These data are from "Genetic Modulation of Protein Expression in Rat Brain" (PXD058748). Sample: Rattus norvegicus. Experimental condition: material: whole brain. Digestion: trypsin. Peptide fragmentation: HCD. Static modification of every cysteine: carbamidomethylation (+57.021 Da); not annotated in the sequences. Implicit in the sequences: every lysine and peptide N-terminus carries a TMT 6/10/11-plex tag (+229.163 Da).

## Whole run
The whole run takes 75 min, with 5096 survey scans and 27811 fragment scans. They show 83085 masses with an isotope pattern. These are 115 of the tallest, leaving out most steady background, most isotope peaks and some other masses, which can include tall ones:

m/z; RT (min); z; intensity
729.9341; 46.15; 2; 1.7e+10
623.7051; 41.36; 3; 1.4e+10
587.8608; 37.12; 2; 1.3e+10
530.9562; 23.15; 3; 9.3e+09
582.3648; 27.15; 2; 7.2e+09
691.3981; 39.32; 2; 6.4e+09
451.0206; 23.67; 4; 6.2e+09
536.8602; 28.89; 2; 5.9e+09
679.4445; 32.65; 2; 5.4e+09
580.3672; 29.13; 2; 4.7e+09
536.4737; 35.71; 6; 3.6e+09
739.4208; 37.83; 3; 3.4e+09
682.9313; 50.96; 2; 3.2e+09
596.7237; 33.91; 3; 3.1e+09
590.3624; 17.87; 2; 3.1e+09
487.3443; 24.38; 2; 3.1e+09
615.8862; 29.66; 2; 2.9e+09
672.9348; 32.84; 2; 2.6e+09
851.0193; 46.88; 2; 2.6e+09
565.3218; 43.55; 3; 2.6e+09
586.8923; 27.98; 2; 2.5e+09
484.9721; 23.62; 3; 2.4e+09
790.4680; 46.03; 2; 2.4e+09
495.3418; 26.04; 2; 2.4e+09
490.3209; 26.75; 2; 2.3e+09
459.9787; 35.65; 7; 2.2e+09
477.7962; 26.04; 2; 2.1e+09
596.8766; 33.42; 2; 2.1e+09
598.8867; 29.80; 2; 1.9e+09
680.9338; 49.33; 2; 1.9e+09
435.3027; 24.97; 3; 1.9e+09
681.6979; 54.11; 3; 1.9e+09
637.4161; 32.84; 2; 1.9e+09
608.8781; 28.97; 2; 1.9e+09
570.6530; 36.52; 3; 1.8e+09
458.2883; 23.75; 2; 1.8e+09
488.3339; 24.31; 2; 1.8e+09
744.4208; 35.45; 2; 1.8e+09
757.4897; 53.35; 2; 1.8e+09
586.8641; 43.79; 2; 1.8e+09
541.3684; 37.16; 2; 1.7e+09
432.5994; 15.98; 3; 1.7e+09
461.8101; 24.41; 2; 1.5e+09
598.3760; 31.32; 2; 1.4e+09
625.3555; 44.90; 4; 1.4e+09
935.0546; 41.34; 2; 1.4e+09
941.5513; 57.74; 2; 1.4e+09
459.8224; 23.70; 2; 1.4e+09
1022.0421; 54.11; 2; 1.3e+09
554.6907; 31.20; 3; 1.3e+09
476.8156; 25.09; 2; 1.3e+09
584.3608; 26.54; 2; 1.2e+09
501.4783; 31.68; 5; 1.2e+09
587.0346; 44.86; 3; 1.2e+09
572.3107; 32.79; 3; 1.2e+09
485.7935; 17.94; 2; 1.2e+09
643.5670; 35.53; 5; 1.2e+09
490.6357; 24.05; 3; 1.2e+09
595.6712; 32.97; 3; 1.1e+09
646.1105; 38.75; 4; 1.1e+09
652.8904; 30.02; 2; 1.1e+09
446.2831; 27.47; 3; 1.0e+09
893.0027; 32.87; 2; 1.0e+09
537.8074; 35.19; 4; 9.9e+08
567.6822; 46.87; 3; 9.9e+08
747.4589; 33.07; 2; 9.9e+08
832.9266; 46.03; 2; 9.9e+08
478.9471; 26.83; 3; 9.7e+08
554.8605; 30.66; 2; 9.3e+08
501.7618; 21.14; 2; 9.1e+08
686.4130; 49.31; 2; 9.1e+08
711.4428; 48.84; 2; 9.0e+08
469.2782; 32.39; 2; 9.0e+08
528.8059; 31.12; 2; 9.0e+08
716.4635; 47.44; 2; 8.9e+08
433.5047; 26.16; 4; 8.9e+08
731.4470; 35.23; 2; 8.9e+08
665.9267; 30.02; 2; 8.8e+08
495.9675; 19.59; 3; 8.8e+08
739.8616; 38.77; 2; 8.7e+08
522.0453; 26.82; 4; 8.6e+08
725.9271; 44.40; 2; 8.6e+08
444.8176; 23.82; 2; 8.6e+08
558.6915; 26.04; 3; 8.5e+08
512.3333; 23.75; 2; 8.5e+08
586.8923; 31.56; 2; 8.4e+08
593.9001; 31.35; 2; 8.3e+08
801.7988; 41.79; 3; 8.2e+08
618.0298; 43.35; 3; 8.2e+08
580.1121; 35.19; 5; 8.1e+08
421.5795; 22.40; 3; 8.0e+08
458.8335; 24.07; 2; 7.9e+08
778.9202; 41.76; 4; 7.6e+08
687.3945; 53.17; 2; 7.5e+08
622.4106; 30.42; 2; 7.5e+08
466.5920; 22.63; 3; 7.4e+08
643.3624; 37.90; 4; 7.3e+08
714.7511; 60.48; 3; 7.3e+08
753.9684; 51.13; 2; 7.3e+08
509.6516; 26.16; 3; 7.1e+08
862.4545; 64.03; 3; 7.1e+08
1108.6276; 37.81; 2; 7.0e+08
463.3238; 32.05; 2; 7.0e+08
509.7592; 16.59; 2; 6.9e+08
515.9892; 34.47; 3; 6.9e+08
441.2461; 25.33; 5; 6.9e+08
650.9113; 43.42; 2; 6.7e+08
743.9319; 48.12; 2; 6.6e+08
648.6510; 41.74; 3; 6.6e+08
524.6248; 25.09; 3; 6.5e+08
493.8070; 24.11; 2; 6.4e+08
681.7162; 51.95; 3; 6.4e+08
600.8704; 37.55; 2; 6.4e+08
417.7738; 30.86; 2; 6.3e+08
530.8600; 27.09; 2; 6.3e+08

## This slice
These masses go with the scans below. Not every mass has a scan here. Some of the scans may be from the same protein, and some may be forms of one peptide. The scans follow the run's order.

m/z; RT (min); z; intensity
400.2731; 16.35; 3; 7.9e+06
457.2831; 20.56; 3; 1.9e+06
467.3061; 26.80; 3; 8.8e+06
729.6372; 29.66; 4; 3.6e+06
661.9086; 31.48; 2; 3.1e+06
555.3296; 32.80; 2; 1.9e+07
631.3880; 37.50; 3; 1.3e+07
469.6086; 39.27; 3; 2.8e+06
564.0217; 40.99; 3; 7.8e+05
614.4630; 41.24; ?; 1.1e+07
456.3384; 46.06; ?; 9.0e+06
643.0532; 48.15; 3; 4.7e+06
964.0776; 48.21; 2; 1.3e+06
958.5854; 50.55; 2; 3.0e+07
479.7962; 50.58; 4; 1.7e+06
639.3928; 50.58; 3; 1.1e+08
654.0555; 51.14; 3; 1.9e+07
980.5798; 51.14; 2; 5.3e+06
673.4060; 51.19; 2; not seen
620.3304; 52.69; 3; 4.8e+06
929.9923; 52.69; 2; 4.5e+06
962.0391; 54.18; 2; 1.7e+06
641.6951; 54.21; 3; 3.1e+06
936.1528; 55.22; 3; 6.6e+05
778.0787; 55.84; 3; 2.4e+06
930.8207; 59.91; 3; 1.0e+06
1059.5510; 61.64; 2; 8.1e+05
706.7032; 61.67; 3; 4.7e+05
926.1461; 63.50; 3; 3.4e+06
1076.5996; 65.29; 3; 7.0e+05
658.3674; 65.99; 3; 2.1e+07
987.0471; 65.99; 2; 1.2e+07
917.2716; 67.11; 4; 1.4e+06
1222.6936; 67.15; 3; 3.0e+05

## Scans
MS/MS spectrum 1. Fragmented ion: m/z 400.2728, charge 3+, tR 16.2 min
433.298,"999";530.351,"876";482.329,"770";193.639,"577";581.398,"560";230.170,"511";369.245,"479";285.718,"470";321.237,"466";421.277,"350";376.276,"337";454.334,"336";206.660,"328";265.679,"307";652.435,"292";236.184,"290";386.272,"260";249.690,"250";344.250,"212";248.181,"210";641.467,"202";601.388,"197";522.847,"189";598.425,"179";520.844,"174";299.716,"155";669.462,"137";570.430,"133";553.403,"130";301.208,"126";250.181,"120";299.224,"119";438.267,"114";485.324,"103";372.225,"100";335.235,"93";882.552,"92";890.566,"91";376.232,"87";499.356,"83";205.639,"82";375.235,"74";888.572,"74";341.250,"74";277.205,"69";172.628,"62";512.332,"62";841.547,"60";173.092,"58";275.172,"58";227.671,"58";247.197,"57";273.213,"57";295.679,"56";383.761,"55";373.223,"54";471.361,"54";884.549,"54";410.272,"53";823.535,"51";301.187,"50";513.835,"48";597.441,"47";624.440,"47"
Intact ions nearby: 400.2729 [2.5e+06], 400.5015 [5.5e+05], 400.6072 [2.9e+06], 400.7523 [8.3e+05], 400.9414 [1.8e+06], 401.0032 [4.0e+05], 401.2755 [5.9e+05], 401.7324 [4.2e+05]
Leading candidate: unidentified

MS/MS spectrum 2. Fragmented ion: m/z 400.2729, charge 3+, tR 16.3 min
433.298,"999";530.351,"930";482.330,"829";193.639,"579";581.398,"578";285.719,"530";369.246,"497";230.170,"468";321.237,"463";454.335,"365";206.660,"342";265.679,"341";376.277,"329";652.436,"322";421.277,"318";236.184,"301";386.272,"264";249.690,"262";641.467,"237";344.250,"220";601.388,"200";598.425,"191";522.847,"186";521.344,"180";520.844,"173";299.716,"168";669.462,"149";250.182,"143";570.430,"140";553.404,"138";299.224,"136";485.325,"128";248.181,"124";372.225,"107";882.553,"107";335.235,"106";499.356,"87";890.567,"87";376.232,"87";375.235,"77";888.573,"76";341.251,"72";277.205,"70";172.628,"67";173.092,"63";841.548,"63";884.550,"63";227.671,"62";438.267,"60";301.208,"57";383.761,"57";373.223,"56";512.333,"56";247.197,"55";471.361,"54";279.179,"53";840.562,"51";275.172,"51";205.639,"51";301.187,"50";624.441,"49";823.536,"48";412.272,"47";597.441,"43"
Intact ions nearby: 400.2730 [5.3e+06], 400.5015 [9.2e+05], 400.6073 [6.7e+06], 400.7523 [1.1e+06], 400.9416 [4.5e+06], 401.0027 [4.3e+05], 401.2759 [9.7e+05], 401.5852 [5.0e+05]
Leading candidate: no peptide assigned

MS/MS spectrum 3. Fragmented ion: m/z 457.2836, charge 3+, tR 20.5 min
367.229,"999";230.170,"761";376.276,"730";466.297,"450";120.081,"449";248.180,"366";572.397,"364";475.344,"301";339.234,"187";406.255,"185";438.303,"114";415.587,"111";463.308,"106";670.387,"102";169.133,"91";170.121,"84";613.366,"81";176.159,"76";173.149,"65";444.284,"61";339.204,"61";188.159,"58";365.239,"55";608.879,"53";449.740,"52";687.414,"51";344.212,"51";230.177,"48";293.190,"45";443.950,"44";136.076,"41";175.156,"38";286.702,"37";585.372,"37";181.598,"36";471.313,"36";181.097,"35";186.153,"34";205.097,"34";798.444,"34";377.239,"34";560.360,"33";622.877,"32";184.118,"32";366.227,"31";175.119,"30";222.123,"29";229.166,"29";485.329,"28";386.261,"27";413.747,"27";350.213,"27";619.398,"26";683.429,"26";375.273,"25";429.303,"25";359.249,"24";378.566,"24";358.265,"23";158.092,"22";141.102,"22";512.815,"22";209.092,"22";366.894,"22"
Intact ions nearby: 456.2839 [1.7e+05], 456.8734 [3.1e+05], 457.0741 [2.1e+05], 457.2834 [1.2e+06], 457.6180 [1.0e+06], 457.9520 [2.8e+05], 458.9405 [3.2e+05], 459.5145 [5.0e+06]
Leading candidate: HVFGQPVK
ID confidence: 0.99
From: Coronin-1B (Coro1b, O89046)
Fragment assignments:
m/z 120.081: imm F
m/z 184.118: b1(2+)
m/z 205.097: internal FG
m/z 230.170: intact tag
m/z 286.702: y3(2+)
m/z 339.234: a1
m/z 358.265: y1-H2O
m/z 359.249: y1-NH3
m/z 367.229: b1
m/z 376.276: y1
m/z 438.303: a2
m/z 466.297: b2
m/z 475.344: y2
m/z 572.397: y3
m/z 585.372: a3
m/z 613.366: b3
m/z 670.387: b4
m/z 683.429: y4-NH3
m/z 798.444: b5

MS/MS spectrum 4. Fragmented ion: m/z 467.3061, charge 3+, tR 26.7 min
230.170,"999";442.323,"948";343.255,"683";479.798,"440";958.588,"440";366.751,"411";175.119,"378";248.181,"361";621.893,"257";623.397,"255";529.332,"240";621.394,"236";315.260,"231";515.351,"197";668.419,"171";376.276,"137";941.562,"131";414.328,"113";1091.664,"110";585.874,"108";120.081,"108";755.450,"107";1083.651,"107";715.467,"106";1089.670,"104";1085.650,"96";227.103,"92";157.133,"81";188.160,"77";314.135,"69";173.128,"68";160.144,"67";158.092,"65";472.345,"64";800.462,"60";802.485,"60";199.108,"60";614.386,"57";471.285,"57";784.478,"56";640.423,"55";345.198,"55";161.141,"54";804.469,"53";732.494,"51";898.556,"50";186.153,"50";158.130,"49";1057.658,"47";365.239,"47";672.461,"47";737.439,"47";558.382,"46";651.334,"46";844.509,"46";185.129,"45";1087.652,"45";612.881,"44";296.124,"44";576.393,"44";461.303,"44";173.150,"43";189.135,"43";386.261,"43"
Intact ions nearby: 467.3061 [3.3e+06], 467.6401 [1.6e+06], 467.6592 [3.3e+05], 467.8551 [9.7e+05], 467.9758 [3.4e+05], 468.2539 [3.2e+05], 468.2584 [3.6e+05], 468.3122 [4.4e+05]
Leading candidate: LVPESLKR
ID confidence: 0.99
From: Spartin (Spart, E9PT90)
Fragment assignments:
m/z 158.092: y1-NH3
m/z 175.119: y1
m/z 199.108: internal PE-CO
m/z 227.103: internal PE
m/z 230.170: intact tag
m/z 296.124: internal PES-H2O
m/z 314.135: internal PES
m/z 315.260: a1
m/z 343.255: b1
m/z 366.751: y4(2+)
m/z 414.328: a2
m/z 442.323: b2
m/z 461.303: prec-H2O(3+)
m/z 471.285: y6-NH3(2+)
m/z 479.798: y6(2+)
m/z 515.351: y2-NH3
m/z 529.332: y7(2+)
m/z 558.382: internal SLK
m/z 640.423: a4
m/z 668.419: b4
m/z 715.467: y4-NH3
m/z 732.494: y4
m/z 737.439: b5-H2O
m/z 755.450: b5
m/z 784.478: internal PESLK
m/z 844.509: y5-NH3
m/z 941.562: y6-NH3
m/z 958.588: y6
m/z 1057.658: y7

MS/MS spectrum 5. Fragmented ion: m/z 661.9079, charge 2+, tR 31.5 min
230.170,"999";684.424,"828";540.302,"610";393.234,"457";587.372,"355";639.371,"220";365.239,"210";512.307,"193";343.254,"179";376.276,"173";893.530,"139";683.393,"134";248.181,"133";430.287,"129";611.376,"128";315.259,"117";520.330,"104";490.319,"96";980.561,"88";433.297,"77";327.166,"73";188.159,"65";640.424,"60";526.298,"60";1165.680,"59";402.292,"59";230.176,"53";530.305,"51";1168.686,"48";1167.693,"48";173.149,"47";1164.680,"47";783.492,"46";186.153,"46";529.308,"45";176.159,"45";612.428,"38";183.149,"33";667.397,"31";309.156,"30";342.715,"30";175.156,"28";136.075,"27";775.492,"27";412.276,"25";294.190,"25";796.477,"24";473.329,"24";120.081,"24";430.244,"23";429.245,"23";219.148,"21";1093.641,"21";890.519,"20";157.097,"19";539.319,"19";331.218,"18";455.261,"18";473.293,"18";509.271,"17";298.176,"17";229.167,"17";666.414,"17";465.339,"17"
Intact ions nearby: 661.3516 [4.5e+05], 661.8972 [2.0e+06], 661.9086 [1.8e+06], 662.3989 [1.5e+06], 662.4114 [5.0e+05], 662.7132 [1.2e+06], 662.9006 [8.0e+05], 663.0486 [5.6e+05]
Leading candidate: LSPIYSGK
ID confidence: 0.99
From: von Willebrand factor (Vwf, F1M957)
Fragment assignments:
m/z 136.075: imm Y
m/z 230.170: intact tag
m/z 315.259: a1
m/z 343.254: b1
m/z 376.276: y1
m/z 402.292: a2
m/z 412.276: b2-H2O
m/z 430.287: b2
m/z 433.297: y2
m/z 520.330: y3
m/z 612.428: a4
m/z 640.424: b4
m/z 683.393: y4
m/z 796.477: y5
m/z 890.519: b6
m/z 893.530: y6
m/z 980.561: y7

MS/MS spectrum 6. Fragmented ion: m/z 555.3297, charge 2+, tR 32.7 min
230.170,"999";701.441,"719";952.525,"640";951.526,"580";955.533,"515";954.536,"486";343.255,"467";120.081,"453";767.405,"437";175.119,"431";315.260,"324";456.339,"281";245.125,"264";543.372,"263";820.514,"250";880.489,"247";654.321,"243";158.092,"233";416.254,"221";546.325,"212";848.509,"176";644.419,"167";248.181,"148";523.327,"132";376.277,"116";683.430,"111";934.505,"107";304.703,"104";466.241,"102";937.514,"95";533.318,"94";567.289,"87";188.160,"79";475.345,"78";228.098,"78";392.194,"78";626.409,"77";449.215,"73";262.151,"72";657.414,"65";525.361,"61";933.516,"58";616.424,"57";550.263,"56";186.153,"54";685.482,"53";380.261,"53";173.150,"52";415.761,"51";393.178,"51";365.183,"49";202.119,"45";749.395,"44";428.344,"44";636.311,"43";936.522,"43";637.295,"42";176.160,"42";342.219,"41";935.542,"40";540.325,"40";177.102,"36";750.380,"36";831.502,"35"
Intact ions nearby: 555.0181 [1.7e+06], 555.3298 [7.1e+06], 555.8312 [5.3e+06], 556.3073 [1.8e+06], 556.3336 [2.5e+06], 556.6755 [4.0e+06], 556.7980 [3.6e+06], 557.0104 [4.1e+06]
Leading candidate: LLSTGFSR
ID confidence: 0.99
From: Coronin (Coro6, A6HGX5)
Fragment assignments:
m/z 120.081: imm F
m/z 158.092: y1-NH3
m/z 175.119: y1
m/z 230.170: intact tag
m/z 245.125: y2-NH3
m/z 262.151: y2
m/z 315.260: a1
m/z 343.255: b1
m/z 392.194: y3-NH3
m/z 393.178: internal STGF
m/z 428.344: a2
m/z 449.215: y4-NH3
m/z 456.339: b2
m/z 466.241: y4
m/z 525.361: b3-H2O
m/z 543.372: b3
m/z 546.325: prec-H2O(2+)
m/z 550.263: y5-NH3
m/z 567.289: y5
m/z 616.424: a4
m/z 626.409: b4-H2O
m/z 636.311: y6-H2O
m/z 637.295: y6-NH3
m/z 644.419: b4
m/z 654.321: y6
m/z 683.430: b5-H2O
m/z 701.441: b5
m/z 749.395: y7-H2O
m/z 750.380: y7-NH3
m/z 767.405: y7
m/z 820.514: a6
m/z 848.509: b6
m/z 935.542: b7

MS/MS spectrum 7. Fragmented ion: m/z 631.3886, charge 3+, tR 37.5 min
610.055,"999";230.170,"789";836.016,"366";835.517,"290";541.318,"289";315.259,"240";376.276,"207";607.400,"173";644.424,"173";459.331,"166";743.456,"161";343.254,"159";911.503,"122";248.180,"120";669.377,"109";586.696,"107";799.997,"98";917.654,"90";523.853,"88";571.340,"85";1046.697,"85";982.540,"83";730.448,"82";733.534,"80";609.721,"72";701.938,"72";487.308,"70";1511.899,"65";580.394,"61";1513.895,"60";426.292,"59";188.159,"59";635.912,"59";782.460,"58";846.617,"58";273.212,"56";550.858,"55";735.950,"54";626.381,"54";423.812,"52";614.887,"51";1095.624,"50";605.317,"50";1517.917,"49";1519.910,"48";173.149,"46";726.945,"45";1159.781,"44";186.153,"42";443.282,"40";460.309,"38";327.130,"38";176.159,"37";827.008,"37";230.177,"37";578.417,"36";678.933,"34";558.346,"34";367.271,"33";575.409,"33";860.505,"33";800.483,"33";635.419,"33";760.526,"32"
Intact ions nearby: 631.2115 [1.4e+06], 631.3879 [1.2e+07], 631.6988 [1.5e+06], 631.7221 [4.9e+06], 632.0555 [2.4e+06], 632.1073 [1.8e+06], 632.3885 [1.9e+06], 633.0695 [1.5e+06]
Leading candidate: LM[Oxidation]DQLEALKK
ID confidence: 0.99
From: Vacuolar protein sorting-associated protein VTA1 homolog (Vta1, A6JP73)
Fragment assignments:
m/z 230.170: intact tag
m/z 315.259: a1
m/z 343.254: b1
m/z 367.271: y2(2+)
m/z 376.276: y1
m/z 423.812: y3(2+)
m/z 426.292: b2-CH4SO
m/z 459.331: y4(2+)
m/z 523.853: y5(2+)
m/z 541.318: b3-CH4SO
m/z 580.394: y6(2+)
m/z 605.317: b3
m/z 610.055: prec-CH4SO(3+)
m/z 635.419: y7-H2O(2+)
m/z 635.912: y7-NH3(2+)
m/z 644.424: y7(2+)
m/z 669.377: b4-CH4SO
m/z 701.938: y8(2+)
m/z 733.534: y2
m/z 782.460: b5-CH4SO
m/z 846.617: y3
m/z 911.503: b6-CH4SO
m/z 917.654: y4
m/z 982.540: b7-CH4SO
m/z 1046.697: y5
m/z 1095.624: b8-CH4SO
m/z 1159.781: y6

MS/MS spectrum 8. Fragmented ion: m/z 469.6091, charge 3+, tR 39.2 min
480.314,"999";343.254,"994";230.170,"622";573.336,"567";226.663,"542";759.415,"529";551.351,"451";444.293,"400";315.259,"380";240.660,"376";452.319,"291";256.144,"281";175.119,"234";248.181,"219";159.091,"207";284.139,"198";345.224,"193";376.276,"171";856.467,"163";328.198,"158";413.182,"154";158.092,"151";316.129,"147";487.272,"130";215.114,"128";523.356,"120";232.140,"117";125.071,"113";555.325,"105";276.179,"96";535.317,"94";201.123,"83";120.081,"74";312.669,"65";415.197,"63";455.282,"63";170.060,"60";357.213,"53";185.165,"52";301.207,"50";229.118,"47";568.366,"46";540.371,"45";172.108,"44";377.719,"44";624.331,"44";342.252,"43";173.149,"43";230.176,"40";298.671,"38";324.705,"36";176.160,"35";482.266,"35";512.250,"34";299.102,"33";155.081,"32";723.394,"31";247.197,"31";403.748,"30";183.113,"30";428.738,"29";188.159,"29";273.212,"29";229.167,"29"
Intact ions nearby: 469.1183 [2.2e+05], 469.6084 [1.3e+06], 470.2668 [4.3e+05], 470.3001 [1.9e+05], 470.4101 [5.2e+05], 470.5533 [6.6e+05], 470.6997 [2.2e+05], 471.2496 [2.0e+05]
Leading candidate: LHAPWEVLGR
ID confidence: 0.99
From: Anoctamin (Ano4, A0A0G2K0I0)
Fragment assignments:
m/z 158.092: y1-NH3
m/z 159.091: imm W
m/z 175.119: y1
m/z 201.123: internal EV-CO
m/z 215.114: y2-NH3
m/z 229.118: internal EV
m/z 230.170: intact tag
m/z 232.140: y2
m/z 240.660: b2(2+)
m/z 256.144: internal PW-CO
m/z 276.179: b3(2+)
m/z 284.139: internal PW
m/z 315.259: a1
m/z 316.129: internal WE
m/z 324.705: b4(2+)
m/z 328.198: y3-NH3
m/z 343.254: b1
m/z 345.224: y3
m/z 413.182: internal PWE
m/z 415.197: internal WEV
m/z 428.738: y7(2+)
m/z 444.293: y4
m/z 452.319: a2
m/z 480.314: b2
m/z 482.266: b6(2+)
m/z 512.250: internal PWEV
m/z 523.356: a3
m/z 551.351: b3
m/z 555.325: y5-H2O
m/z 573.336: y5
m/z 759.415: y6
m/z 856.467: y7

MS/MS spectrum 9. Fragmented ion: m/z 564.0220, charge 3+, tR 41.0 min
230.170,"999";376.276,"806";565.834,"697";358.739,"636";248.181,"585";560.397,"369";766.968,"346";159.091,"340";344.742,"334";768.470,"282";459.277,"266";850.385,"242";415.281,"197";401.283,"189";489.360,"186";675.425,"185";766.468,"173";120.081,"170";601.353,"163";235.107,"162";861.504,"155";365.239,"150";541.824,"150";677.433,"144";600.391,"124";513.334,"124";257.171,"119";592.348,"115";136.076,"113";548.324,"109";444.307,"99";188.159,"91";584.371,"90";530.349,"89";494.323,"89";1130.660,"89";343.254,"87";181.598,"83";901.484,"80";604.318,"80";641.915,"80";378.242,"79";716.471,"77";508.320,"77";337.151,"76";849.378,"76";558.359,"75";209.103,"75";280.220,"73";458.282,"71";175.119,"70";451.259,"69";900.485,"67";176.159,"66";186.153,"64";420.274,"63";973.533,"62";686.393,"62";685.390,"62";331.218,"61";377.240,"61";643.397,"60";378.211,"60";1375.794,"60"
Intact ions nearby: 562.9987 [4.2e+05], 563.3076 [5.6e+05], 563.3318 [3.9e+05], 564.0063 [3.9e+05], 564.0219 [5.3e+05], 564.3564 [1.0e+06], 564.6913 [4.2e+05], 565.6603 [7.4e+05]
Leading candidate: KEIWDALK
ID confidence: 0.99
From: Ubiquitin domain containing 2 (Ubtd2, F1LVF9)
Fragment assignments:
m/z 159.091: imm W
m/z 230.170: intact tag
m/z 358.739: b2(2+)
m/z 376.276: y1
m/z 415.281: b3(2+)
m/z 489.360: y2
m/z 508.320: b4(2+)
m/z 560.397: y3
m/z 565.834: b5(2+)
m/z 592.348: b6-H2O(2+)
m/z 601.353: b6(2+)
m/z 675.425: y4
m/z 716.471: b2
m/z 861.504: y5
m/z 1130.660: b5

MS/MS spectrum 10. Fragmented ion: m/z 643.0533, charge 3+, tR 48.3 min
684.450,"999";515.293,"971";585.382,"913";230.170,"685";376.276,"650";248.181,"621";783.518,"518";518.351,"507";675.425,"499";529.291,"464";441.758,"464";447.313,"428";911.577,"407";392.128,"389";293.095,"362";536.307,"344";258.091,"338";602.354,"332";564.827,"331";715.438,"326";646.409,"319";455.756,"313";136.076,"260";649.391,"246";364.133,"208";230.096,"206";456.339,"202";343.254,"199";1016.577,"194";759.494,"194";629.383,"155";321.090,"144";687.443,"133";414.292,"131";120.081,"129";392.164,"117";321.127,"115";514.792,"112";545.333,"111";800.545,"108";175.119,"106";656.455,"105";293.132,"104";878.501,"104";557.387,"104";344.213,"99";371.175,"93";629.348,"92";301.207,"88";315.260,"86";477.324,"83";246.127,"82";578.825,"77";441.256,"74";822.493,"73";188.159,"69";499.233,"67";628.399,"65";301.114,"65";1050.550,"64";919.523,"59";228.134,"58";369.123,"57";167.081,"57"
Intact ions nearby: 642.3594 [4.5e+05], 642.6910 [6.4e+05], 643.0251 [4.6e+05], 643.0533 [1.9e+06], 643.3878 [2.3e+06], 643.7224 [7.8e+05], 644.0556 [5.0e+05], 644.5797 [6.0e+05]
Leading candidate: LLEVVQPCLQAAK
ID confidence: 0.99
From: E3 ubiquitin-protein ligase HUWE1 (Huwe1, P51593)
Fragment assignments:
m/z 230.170: intact tag
m/z 315.260: a1
m/z 343.254: b1
m/z 371.175: internal PCL
m/z 376.276: y1
m/z 447.313: y2
m/z 456.339: b2
m/z 499.233: internal QPCL
m/z 518.351: y3
m/z 557.387: a3
m/z 585.382: b3
m/z 628.399: y4-H2O
m/z 629.383: y4-NH3
m/z 646.409: y4
m/z 656.455: a4
m/z 684.450: b4
m/z 759.494: y5
m/z 783.518: b5
m/z 911.577: b6
m/z 919.523: y6
m/z 1016.577: y7

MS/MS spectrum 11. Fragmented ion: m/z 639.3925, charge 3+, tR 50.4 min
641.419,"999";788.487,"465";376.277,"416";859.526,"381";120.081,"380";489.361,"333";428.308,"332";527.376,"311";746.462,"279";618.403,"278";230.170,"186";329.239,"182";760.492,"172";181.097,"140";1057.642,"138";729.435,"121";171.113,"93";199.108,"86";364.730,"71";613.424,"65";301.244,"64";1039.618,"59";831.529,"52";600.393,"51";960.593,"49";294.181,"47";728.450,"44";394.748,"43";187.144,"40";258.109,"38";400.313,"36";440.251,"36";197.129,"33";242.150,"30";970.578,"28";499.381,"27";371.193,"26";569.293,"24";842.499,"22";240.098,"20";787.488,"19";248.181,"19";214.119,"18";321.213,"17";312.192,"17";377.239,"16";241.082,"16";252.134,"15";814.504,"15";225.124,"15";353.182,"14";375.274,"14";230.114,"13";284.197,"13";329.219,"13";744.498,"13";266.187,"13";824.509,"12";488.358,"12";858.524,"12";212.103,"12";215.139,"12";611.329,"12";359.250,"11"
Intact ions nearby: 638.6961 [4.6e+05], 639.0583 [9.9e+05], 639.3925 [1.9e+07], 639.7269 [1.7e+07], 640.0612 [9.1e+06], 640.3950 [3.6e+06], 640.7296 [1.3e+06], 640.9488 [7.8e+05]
Leading candidate: VVVNFAPTIQEIK
ID confidence: 0.99
From: Neuronal growth regulator 1 (Negr1, Q9Z0J8)
Fragment assignments:
m/z 120.081: imm F
m/z 171.113: internal PT-CO
m/z 181.097: internal PT-H2O
m/z 187.144: internal TI-CO
m/z 197.129: internal TI-H2O
m/z 199.108: internal PT
m/z 214.119: internal VN
m/z 215.139: internal TI
m/z 230.114: internal QE-CO
m/z 230.170: intact tag
m/z 240.098: internal QE-H2O
m/z 242.150: internal IQ
m/z 258.109: internal QE
m/z 294.181: internal PTI-H2O
m/z 301.244: a1
m/z 312.192: internal PTI
m/z 329.239: b1
m/z 353.182: internal IQE-H2O
m/z 359.250: y1-NH3
m/z 364.730: y4-H2O(2+)
m/z 371.193: internal IQE
m/z 376.277: y1
m/z 400.313: a2
m/z 428.308: b2
m/z 440.251: internal PTIQ
m/z 489.361: y2
m/z 499.381: a3
m/z 527.376: b3
m/z 569.293: internal PTIQE
m/z 600.393: y3-H2O
m/z 613.424: a4
m/z 618.403: y3
m/z 641.419: b4
m/z 728.450: y4-H2O
m/z 729.435: y4-NH3
m/z 746.462: y4
m/z 760.492: a5
m/z 788.487: b5
m/z 831.529: a6
m/z 842.499: b6-NH3
m/z 859.526: b6
m/z 960.593: y6
m/z 1039.618: b8-H2O

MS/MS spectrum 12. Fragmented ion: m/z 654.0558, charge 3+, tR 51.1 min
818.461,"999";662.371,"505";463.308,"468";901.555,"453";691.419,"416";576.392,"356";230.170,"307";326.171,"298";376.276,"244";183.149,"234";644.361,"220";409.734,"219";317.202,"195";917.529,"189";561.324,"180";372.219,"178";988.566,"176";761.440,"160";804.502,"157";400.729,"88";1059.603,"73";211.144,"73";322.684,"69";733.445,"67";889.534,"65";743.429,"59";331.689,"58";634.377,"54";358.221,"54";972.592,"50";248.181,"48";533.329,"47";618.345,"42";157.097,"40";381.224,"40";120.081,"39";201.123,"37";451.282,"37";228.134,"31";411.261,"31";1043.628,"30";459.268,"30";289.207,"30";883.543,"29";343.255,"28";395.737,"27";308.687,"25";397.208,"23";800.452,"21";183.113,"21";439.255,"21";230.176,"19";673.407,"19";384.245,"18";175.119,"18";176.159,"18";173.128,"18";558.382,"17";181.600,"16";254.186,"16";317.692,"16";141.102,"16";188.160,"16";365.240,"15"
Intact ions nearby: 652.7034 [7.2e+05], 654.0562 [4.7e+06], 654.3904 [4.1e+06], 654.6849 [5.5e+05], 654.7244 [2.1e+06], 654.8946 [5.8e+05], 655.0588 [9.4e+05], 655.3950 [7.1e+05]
Leading candidate: SPFTVGVAAPLDLSK
ID confidence: 0.99
From: Filamin B (Flnb, A0A0G2JXT8)
Fragment assignments:
m/z 120.081: imm F
m/z 157.097: internal VG
m/z 173.128: internal TV-CO
m/z 183.113: internal TV-H2O
m/z 183.149: internal PL-CO
m/z 201.123: internal TV
m/z 211.144: internal PL
m/z 228.134: internal GVA
m/z 230.170: intact tag
m/z 289.207: a1
m/z 317.202: b1
m/z 326.171: internal PLD
m/z 376.276: y1
m/z 397.208: internal APLD
m/z 439.255: internal PLDL
m/z 451.282: y6(2+)
m/z 463.308: y2
m/z 533.329: a3
m/z 558.382: y3-H2O
m/z 561.324: b3
m/z 576.392: y3
m/z 634.377: a4
m/z 644.361: b4-H2O
m/z 662.371: b4
m/z 673.407: y4-H2O
m/z 691.419: y4
m/z 733.445: a5
m/z 743.429: b5-H2O
m/z 761.440: b5
m/z 800.452: b6-H2O
m/z 804.502: y5
m/z 818.461: b6
m/z 883.543: y6-H2O
m/z 889.534: a7
m/z 901.555: y6
m/z 917.529: b7
m/z 972.592: y7
m/z 988.566: b8
m/z 1043.628: y8
m/z 1059.603: b9

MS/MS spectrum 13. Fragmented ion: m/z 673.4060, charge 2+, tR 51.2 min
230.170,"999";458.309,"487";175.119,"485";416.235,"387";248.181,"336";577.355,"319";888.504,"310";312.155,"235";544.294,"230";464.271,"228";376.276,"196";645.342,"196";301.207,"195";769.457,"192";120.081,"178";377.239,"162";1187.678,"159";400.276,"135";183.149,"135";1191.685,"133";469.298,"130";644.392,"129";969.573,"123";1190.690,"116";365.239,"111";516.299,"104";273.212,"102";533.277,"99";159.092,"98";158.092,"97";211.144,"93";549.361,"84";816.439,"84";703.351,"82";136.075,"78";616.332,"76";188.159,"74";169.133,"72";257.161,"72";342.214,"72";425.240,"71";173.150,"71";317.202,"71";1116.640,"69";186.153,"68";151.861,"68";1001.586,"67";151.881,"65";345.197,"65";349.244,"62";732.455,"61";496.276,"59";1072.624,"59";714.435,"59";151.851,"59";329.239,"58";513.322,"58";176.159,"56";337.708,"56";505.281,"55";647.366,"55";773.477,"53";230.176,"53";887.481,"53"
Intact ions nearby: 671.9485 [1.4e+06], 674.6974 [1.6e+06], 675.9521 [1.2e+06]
Leading candidate: FSLPVDLAVR
ID confidence: 0.99
From: RUN domain containing 1 (Rundc1, F1LVT5)
Fragment assignments:
m/z 120.081: imm F
m/z 158.092: y1-NH3
m/z 175.119: y1
m/z 230.170: intact tag
m/z 257.161: y2-NH3
m/z 312.155: internal PVD
m/z 349.244: a1
m/z 377.239: b1
m/z 425.240: internal LPVD
m/z 458.309: y4
m/z 464.271: b2
m/z 496.276: internal PVDLA
m/z 549.361: a3
m/z 577.355: b3
m/z 769.457: y7
m/z 773.477: b5
m/z 888.504: b6
m/z 969.573: y9
m/z 1001.586: b7
m/z 1072.624: b8

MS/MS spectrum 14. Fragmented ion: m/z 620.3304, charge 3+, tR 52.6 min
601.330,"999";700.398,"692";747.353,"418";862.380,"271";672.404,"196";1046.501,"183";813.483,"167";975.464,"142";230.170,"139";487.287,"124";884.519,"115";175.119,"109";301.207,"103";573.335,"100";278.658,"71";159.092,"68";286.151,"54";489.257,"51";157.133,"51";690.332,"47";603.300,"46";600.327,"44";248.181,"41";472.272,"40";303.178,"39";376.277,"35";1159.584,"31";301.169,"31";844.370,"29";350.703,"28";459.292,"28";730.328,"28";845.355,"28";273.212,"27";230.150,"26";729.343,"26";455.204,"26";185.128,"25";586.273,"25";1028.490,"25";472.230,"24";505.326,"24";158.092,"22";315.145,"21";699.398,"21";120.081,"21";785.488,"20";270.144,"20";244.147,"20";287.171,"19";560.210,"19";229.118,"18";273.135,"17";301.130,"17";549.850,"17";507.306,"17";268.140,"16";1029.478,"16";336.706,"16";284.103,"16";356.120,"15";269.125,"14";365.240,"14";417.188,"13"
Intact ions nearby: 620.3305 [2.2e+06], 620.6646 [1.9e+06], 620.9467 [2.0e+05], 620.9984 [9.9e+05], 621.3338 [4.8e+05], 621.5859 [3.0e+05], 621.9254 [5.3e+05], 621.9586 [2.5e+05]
Leading candidate: AWNVLALDGSNWQR
ID confidence: 0.99
From: F-box and leucine-rich repeat protein 20 (Fbxl20, A0ABK0LPF2)
Fragment assignments:
m/z 157.133: internal LA-CO
m/z 158.092: y1-NH3
m/z 159.092: imm W
m/z 175.119: y1
m/z 185.128: internal LA
m/z 229.118: internal LD
m/z 230.170: intact tag
m/z 273.135: internal WN-CO
m/z 273.212: a1
m/z 286.151: y2-NH3
m/z 301.130: internal WN
m/z 301.207: b1
m/z 303.178: y2
m/z 315.145: internal WQ
m/z 459.292: a2
m/z 472.230: y3-NH3
m/z 487.287: b2
m/z 489.257: y3
m/z 573.335: a3
m/z 586.273: y4-NH3
m/z 601.330: b3
m/z 603.300: y4
m/z 672.404: a4
m/z 690.332: y5
m/z 700.398: b4
m/z 729.343: y6-H2O
m/z 730.328: y6-NH3
m/z 747.353: y6
m/z 785.488: a5
m/z 813.483: b5
m/z 844.370: y7-H2O
m/z 845.355: y7-NH3
m/z 862.380: y7
m/z 884.519: b6
m/z 975.464: y8
m/z 1028.490: y9-H2O
m/z 1029.478: y9-NH3
m/z 1046.501: y9
m/z 1159.584: y10

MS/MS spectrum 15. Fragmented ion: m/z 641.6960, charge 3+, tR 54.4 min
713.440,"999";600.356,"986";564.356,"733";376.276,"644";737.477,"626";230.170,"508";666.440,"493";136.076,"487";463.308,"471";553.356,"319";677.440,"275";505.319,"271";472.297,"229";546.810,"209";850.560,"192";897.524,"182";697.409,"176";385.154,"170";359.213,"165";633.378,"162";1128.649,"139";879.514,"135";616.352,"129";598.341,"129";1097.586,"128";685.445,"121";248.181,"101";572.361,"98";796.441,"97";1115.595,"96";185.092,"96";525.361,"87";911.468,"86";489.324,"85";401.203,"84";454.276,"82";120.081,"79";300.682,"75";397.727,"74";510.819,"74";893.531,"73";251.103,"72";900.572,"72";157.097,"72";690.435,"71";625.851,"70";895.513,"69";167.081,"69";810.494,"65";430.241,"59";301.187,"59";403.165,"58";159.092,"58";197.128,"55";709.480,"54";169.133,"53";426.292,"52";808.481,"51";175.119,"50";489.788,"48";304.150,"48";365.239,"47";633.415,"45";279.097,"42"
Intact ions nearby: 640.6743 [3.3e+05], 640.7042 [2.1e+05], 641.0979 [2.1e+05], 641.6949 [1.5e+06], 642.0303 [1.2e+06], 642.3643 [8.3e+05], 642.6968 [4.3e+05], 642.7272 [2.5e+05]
Leading candidate: ELQLPSMSMLTSK
ID confidence: 0.99
From: E3 ubiquitin-protein ligase HUWE1 (Huwe1, P51593)
Fragment assignments:
m/z 157.097: internal PS-CO
m/z 167.081: internal PS-H2O
m/z 185.092: internal PS
m/z 230.170: intact tag
m/z 359.213: b1
m/z 376.276: y1
m/z 403.165: internal PSMS
m/z 463.308: y2
m/z 472.297: b2
m/z 564.356: y3
m/z 572.361: a3
m/z 600.356: b3
m/z 677.440: y4
m/z 685.445: a4
m/z 713.440: b4
m/z 808.481: y5
m/z 810.494: b5
m/z 879.514: b6-H2O
m/z 895.513: y6
m/z 897.524: b6
m/z 1097.586: b8-H2O
m/z 1115.595: b8

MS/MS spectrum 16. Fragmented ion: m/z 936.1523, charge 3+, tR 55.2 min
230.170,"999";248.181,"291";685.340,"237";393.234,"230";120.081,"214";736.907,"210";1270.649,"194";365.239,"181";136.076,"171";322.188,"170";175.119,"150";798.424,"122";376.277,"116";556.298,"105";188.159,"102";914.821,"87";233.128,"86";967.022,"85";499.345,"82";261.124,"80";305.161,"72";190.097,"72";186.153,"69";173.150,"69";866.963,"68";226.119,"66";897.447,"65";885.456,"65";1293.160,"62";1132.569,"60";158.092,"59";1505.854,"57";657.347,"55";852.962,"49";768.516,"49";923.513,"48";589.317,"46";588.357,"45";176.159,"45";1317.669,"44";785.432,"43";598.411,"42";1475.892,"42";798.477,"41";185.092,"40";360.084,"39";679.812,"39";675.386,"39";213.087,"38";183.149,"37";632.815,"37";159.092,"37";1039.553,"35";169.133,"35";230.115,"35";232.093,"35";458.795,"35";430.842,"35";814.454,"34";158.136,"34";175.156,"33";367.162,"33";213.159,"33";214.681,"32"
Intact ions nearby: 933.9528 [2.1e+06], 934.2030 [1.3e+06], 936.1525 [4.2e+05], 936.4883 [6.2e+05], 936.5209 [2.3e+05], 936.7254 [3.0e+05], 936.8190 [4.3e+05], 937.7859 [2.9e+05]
Leading candidate: YYEISTEKPYLSYLM[Oxidation]EFR
ID confidence: 0.99
From: Coronin (Coro2b, F1LMV9)
Fragment assignments:
m/z 120.081: imm F
m/z 136.076: imm Y
m/z 158.092: y1-NH3
m/z 175.119: y1
m/z 226.119: y3(2+)
m/z 230.170: intact tag
m/z 233.128: internal PY-CO
m/z 261.124: internal PY
m/z 305.161: y2-NH3
m/z 322.188: y2
m/z 365.239: a1
m/z 393.234: b1
m/z 556.298: b2
m/z 588.357: internal TEK
m/z 657.347: a3
m/z 675.386: internal STEK
m/z 685.340: b3
m/z 736.907: b8(2+)
m/z 785.432: b9(2+)
m/z 798.424: b4
m/z 866.963: b10(2+)
m/z 885.456: b5
m/z 897.447: y7-CH4SO
m/z 914.821: prec-CH4SO(3+)
m/z 923.513: b11(2+)
m/z 967.022: b12(2+)
m/z 1039.553: b13-H2O(2+)
m/z 1270.649: y10-CH4SO

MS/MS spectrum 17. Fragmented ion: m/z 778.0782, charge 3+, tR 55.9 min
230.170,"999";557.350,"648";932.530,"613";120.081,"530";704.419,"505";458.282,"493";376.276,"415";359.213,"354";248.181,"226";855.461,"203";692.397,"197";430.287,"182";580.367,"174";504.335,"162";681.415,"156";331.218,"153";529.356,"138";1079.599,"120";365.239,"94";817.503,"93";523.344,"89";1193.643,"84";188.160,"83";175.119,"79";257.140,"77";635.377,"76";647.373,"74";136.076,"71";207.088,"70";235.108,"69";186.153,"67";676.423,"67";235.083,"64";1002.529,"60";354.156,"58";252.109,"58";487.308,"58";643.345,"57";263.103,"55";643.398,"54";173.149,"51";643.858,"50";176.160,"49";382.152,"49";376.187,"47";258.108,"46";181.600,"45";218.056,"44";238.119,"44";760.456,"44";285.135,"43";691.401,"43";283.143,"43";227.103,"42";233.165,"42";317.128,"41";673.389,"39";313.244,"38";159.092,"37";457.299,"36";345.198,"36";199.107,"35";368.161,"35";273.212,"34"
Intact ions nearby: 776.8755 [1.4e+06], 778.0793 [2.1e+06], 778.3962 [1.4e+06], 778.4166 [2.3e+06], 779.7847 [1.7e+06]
Leading candidate: EVVFLDFNHFYGMQK
ID confidence: 0.99
From: Phosphatidylinositol-specific phospholipase C, X domain containing 3 (Plcxd3, D4A1H2)
Fragment assignments:
m/z 120.081: imm F
m/z 136.076: imm Y
m/z 230.170: intact tag
m/z 235.108: internal DF-CO
m/z 252.109: internal NH
m/z 257.140: internal HF-CO
m/z 263.103: internal DF
m/z 285.135: internal HF
m/z 317.128: internal GMQ
m/z 331.218: a1
m/z 359.213: b1
m/z 368.161: internal FYG
m/z 376.187: internal FLD
m/z 376.276: y1
m/z 430.287: a2
m/z 458.282: b2
m/z 487.308: y2-NH3
m/z 504.335: y2
m/z 529.356: a3
m/z 557.350: b3
m/z 635.377: y3
m/z 676.423: a4
m/z 692.397: y4
m/z 704.419: b4
m/z 817.503: b5
m/z 855.461: y5
m/z 932.530: b6
m/z 1002.529: y6
m/z 1079.599: b7
m/z 1193.643: b8

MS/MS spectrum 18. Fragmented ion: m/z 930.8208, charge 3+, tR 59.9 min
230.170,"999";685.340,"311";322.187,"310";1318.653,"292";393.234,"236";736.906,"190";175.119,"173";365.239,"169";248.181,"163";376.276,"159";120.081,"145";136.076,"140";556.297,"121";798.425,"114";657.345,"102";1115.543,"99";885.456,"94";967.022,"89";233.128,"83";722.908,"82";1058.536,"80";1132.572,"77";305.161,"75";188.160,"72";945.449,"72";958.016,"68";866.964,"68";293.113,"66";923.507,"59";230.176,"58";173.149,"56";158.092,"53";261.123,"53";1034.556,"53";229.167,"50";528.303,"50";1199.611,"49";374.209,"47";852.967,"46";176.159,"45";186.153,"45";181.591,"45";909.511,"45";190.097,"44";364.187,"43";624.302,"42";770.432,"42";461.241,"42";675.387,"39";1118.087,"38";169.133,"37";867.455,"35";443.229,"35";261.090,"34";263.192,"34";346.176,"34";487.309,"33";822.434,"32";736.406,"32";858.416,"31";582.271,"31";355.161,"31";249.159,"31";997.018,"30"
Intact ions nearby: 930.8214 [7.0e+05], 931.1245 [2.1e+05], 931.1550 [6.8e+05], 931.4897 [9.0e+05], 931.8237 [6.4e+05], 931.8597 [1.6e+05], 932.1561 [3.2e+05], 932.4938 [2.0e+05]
Relative to scan 16, the neutral mass is about 15.99 Da lighter. Recurring here: that scan's b4, b5, b8(2+), b10(2+), b11(2+), b12(2+), y1 and y2.
Leading candidate: YYEISTEKPYLSYLMEFR
ID confidence: 0.99
From: Coronin (Coro2b, F1LMV9)
Fragment assignments:
m/z 120.081: imm F
m/z 136.076: imm Y
m/z 158.092: y1-NH3
m/z 175.119: y1
m/z 230.170: intact tag
m/z 233.128: internal PY-CO
m/z 261.090: internal ME
m/z 261.123: internal PY
m/z 293.113: internal YE
m/z 305.161: y2-NH3
m/z 322.187: y2
m/z 346.176: internal YLS-H2O
m/z 364.187: internal YLS
m/z 365.239: a1
m/z 374.209: internal PYL
m/z 393.234: b1
m/z 461.241: internal PYLS
m/z 487.309: internal EK
m/z 528.303: a2
m/z 556.297: b2
m/z 582.271: y4
m/z 624.302: internal PYLSY
m/z 657.345: a3
m/z 675.387: internal STEK
m/z 685.340: b3
m/z 736.906: b8(2+)
m/z 770.432: a4
m/z 798.425: b4
m/z 858.416: y6
m/z 866.964: b10(2+)
m/z 885.456: b5
m/z 923.507: b11(2+)
m/z 945.449: y7
m/z 958.016: b12-H2O(2+)
m/z 967.022: b12(2+)
m/z 997.018: y14(2+)
m/z 1058.536: y8
m/z 1115.543: b7
m/z 1118.087: y16(2+)
m/z 1199.611: y17(2+)
m/z 1318.653: y10

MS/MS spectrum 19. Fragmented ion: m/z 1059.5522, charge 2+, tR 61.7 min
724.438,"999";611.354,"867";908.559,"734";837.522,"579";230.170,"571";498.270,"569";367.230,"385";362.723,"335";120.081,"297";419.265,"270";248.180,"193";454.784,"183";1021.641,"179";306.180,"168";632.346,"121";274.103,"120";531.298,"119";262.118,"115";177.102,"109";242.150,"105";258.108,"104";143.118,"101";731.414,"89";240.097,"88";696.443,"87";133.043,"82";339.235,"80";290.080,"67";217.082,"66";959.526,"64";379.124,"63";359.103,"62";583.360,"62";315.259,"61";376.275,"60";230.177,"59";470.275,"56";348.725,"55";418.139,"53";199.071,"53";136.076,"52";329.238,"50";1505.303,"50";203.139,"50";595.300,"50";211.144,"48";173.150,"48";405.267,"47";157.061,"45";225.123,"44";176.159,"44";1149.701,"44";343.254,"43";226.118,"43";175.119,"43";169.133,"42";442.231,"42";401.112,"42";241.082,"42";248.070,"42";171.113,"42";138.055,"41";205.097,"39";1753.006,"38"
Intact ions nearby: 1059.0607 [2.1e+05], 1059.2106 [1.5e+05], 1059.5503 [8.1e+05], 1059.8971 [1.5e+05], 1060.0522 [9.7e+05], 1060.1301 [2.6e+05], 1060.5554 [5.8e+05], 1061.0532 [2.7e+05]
Leading candidate: HMLLLAIQECSEGFGLA
ID confidence: 0.95
From: E3 ubiquitin-protein ligase HUWE1 (Huwe1, P51593)
Fragment assignments:
m/z 120.081: imm F
m/z 133.043: imm C(cam)
m/z 143.118: internal GL-CO
m/z 171.113: internal GL
m/z 177.102: internal GF-CO
m/z 199.071: internal SE-H2O
m/z 203.139: y2
m/z 205.097: internal GF
m/z 217.082: internal SE
m/z 230.170: intact tag
m/z 240.097: internal QE-H2O
m/z 242.150: y3-H2O
m/z 248.070: internal CS
m/z 258.108: internal QE
m/z 262.118: internal GFG
m/z 274.103: internal SEG
m/z 290.080: internal EC
m/z 339.235: a1
m/z 367.230: b1
m/z 418.139: internal QEC
m/z 442.231: internal AIQE
m/z 470.275: a2
m/z 498.270: b2
m/z 583.360: a3
m/z 611.354: b3
m/z 696.443: a4
m/z 724.438: b4
m/z 837.522: b5
m/z 908.559: b6
m/z 1021.641: b7
m/z 1149.701: b8

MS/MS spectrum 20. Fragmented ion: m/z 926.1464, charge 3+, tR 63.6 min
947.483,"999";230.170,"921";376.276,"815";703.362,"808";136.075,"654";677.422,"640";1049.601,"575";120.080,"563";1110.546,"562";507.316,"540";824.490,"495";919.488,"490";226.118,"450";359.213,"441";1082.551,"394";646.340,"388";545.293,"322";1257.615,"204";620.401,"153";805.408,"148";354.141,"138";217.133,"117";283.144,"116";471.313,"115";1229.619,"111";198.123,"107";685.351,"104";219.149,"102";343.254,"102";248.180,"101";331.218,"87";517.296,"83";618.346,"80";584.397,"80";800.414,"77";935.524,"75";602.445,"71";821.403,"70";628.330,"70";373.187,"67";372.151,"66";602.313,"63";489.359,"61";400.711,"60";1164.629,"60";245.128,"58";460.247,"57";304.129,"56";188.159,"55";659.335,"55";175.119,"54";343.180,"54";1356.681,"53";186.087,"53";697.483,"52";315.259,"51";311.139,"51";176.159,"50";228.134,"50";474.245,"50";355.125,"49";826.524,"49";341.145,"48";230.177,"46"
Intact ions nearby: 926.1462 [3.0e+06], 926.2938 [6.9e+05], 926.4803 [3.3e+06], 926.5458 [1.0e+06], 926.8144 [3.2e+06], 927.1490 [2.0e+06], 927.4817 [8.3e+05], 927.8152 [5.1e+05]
Leading candidate: EWTGPFYFVQGADPQFGLMK
ID confidence: 0.99
From: Serine/threonine-protein phosphatase CPPED1 (Cpped1, Q66H71)
Fragment assignments:
m/z 120.080: imm F
m/z 136.075: imm Y
m/z 186.087: internal QG
m/z 198.123: internal PQ-CO
m/z 217.133: internal PF-CO
m/z 226.118: internal PQ
m/z 228.134: internal VQ
m/z 230.170: intact tag
m/z 245.128: internal PF
m/z 283.144: internal FY-CO
m/z 311.139: internal FY
m/z 331.218: a1
m/z 341.145: internal DPQ
m/z 359.213: b1
m/z 372.151: internal QGAD
m/z 373.187: internal PQF
m/z 376.276: y1
m/z 507.316: y2
m/z 517.296: a2
m/z 545.293: b2
m/z 620.401: y3
m/z 628.330: b3-H2O
m/z 646.340: b3
m/z 677.422: y4
m/z 685.351: b4-H2O
m/z 703.362: b4
m/z 800.414: b5
m/z 824.490: y5
m/z 919.488: a6
m/z 935.524: y6-NH3
m/z 947.483: b6
m/z 1049.601: y7
m/z 1082.551: a7
m/z 1110.546: b7
m/z 1164.629: y8
m/z 1229.619: a8
m/z 1257.615: b8
m/z 1356.681: b9

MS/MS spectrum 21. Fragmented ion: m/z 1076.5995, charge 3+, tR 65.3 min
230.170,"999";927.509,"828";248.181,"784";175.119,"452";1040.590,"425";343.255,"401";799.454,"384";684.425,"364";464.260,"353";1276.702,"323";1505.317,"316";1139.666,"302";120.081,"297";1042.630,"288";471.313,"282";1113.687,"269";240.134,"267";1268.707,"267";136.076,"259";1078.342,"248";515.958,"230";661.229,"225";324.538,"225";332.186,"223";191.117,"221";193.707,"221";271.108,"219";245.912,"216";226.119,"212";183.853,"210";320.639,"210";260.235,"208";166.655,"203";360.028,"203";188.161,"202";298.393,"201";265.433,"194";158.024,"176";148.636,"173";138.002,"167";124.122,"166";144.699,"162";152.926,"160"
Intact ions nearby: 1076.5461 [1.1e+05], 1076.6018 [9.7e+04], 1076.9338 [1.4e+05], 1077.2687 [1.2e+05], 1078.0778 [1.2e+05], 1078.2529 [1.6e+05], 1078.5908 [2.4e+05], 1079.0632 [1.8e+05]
Leading candidate: IQVNDQIVEVDGISLVGVTQNFAATVLR
ID confidence: 0.90
From: Neurabin-1 (Ppp1r9a, O35867)
Fragment assignments:
m/z 120.081: imm F
m/z 175.119: y1
m/z 230.170: intact tag
m/z 343.255: b1
m/z 471.313: b2
m/z 684.425: b4
m/z 799.454: b5
m/z 927.509: b6
m/z 1040.590: b7
m/z 1139.666: b8
m/z 1268.707: b9
m/z 1276.702: y12

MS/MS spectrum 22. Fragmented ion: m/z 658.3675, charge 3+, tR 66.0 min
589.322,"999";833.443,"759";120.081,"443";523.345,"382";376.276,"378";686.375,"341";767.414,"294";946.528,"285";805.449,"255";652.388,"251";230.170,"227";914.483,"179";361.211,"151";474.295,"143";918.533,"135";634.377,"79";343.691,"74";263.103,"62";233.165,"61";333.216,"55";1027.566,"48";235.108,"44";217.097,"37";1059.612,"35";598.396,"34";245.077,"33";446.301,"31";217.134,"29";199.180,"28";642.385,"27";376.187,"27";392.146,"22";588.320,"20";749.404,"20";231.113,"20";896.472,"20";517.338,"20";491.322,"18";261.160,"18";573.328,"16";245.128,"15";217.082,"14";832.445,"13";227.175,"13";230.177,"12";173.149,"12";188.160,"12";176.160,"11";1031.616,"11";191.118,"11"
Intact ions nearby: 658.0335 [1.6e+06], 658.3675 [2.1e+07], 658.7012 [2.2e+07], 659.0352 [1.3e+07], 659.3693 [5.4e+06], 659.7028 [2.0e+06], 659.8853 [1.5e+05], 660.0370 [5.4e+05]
Leading candidate: MLDPFLLFDEFK
ID confidence: 0.99
From: Pirin (Pir, Q5M827)
Fragment assignments:
m/z 120.081: imm F
m/z 199.180: internal LL-CO
m/z 217.082: internal DE-CO
m/z 217.134: internal PF-CO
m/z 227.175: internal LL
m/z 230.170: intact tag
m/z 233.165: internal FL-CO
m/z 235.108: internal FD-CO
m/z 245.077: internal DE
m/z 245.128: internal PF
m/z 261.160: internal FL
m/z 263.103: internal FD
m/z 333.216: a1
m/z 361.211: b1
m/z 376.187: internal LFD
m/z 376.276: y1
m/z 392.146: internal FDE
m/z 446.301: a2
m/z 474.295: b2
m/z 523.345: y2
m/z 589.322: b3
m/z 634.377: y3-H2O
m/z 652.388: y3
m/z 686.375: b4
m/z 749.404: y4-H2O
m/z 767.414: y4
m/z 805.449: a5
m/z 833.443: b5
m/z 896.472: y5-H2O
m/z 914.483: y5
m/z 918.533: a6
m/z 946.528: b6
m/z 1027.566: y6
m/z 1031.616: a7
m/z 1059.612: b7

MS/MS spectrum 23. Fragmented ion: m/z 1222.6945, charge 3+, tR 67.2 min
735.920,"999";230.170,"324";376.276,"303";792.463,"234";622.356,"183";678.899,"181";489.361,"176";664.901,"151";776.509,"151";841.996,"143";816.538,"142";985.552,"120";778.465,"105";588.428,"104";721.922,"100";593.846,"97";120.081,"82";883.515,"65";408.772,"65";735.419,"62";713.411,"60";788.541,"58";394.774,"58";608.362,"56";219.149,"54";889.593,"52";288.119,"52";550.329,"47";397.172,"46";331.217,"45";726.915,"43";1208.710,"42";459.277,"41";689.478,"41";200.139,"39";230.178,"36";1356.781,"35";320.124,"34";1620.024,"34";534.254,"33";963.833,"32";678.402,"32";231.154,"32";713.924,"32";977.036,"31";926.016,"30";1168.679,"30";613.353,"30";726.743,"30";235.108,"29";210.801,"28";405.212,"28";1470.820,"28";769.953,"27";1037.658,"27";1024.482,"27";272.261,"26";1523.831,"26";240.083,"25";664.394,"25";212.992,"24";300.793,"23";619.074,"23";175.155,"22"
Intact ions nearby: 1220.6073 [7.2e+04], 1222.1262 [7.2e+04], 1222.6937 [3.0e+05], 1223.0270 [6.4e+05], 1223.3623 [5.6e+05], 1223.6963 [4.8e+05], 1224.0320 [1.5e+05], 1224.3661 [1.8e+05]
Leading candidate: TQKPGESGINIVTADFVELGDFISTVIK
ID confidence: 0.99
From: Phosphatidylinositol-specific phospholipase C, X domain containing 3 (Plcxd3, D4A1H2)
Fragment assignments:
m/z 120.081: imm F
m/z 230.170: intact tag
m/z 288.119: internal TAD
m/z 320.124: internal GDF
m/z 331.217: b1
m/z 376.276: y1
m/z 408.772: b3(2+)
m/z 459.277: b2
m/z 489.361: y2
m/z 550.329: b6(2+)
m/z 588.428: y3
m/z 593.846: b7(2+)
m/z 613.353: b8-H2O(2+)
m/z 622.356: b8(2+)
m/z 678.899: b9(2+)
m/z 689.478: y4
m/z 726.915: b10-H2O(2+)
m/z 735.920: b10(2+)
m/z 776.509: y5
m/z 788.541: a3
m/z 792.463: b11(2+)
m/z 816.538: b3
m/z 841.996: b12(2+)
m/z 883.515: b13-H2O(2+)
m/z 889.593: y6
m/z 977.036: b15-NH3(2+)
m/z 985.552: b15(2+)
m/z 1168.679: b7-H2O
m/z 1208.710: y9
m/z 1356.781: b9
m/z 1470.820: b10

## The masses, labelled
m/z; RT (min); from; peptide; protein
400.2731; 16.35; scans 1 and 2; unassigned; -
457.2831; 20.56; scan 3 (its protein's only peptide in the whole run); HVFGQPVK; Coro1b (rests on one peptide)
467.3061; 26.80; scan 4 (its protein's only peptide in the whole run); LVPESLKR; Spart (rests on one peptide)
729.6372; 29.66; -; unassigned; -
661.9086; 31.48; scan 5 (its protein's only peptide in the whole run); LSPIYSGK; Vwf (rests on one peptide)
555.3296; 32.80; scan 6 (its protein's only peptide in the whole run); LLSTGFSR; Coro6 (rests on one peptide)
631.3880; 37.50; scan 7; LM[Oxidation]DQLEALKK; Vta1
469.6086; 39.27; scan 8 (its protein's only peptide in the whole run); LHAPWEVLGR; Ano4 (rests on one peptide)
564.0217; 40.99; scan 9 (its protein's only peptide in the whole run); KEIWDALK; Ubtd2 (rests on one peptide)
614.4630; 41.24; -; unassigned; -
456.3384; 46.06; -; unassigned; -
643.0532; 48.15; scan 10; LLEVVQPCLQAAK; Huwe1
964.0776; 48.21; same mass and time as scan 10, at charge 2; LLEVVQPCLQAAK; Huwe1
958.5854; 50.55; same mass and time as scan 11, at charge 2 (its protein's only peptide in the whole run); VVVNFAPTIQEIK; Negr1 (rests on one peptide)
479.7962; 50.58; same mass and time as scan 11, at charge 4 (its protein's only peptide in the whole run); VVVNFAPTIQEIK; Negr1 (rests on one peptide)
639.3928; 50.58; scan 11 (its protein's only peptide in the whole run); VVVNFAPTIQEIK; Negr1 (rests on one peptide)
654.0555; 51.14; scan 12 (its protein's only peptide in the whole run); SPFTVGVAAPLDLSK; Flnb (rests on one peptide)
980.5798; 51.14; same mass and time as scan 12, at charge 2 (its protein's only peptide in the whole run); SPFTVGVAAPLDLSK; Flnb (rests on one peptide)
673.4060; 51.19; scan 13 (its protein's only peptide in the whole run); FSLPVDLAVR; Rundc1 (rests on one peptide)
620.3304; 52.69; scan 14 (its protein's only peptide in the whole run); AWNVLALDGSNWQR; Fbxl20 (rests on one peptide)
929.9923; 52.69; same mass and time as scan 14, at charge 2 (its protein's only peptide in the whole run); AWNVLALDGSNWQR; Fbxl20 (rests on one peptide)
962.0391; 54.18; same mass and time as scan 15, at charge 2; ELQLPSMSMLTSK; Huwe1
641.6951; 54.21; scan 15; ELQLPSMSMLTSK; Huwe1
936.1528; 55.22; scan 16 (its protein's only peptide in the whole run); YYEISTEKPYLSYLM[Oxidation]EFR; Coro2b (rests on one peptide)
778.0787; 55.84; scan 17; EVVFLDFNHFYGMQK; Plcxd3
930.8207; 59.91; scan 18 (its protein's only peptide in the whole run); YYEISTEKPYLSYLMEFR; Coro2b (rests on one peptide)
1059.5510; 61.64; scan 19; HMLLLAIQECSEGFGLA; Huwe1
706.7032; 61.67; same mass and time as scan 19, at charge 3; HMLLLAIQECSEGFGLA; Huwe1
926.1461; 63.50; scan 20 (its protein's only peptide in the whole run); EWTGPFYFVQGADPQFGLMK; Cpped1 (rests on one peptide)
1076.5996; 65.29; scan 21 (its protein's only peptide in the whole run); IQVNDQIVEVDGISLVGVTQNFAATVLR; Ppp1r9a (rests on one peptide)
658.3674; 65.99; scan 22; MLDPFLLFDEFK; Pir
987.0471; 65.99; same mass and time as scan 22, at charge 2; MLDPFLLFDEFK; Pir
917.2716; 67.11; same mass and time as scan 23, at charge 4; TQKPGESGINIVTADFVELGDFISTVIK; Plcxd3
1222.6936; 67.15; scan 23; TQKPGESGINIVTADFVELGDFISTVIK; Plcxd3

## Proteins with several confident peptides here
- Scans 10, 15 and 19: 3 peptides of E3 ubiquitin-protein ligase HUWE1 (Huwe1, P51593). These scans cover residues 1636-1648, 3782-3794 and 4438-4454 of its 4454 residues.
- Scans 17 and 23: 2 peptides of Phosphatidylinositol-specific phospholipase C, X domain containing 3 (Plcxd3, D4A1H2). These scans cover residues 138-152 and 282-309 of its 321 residues.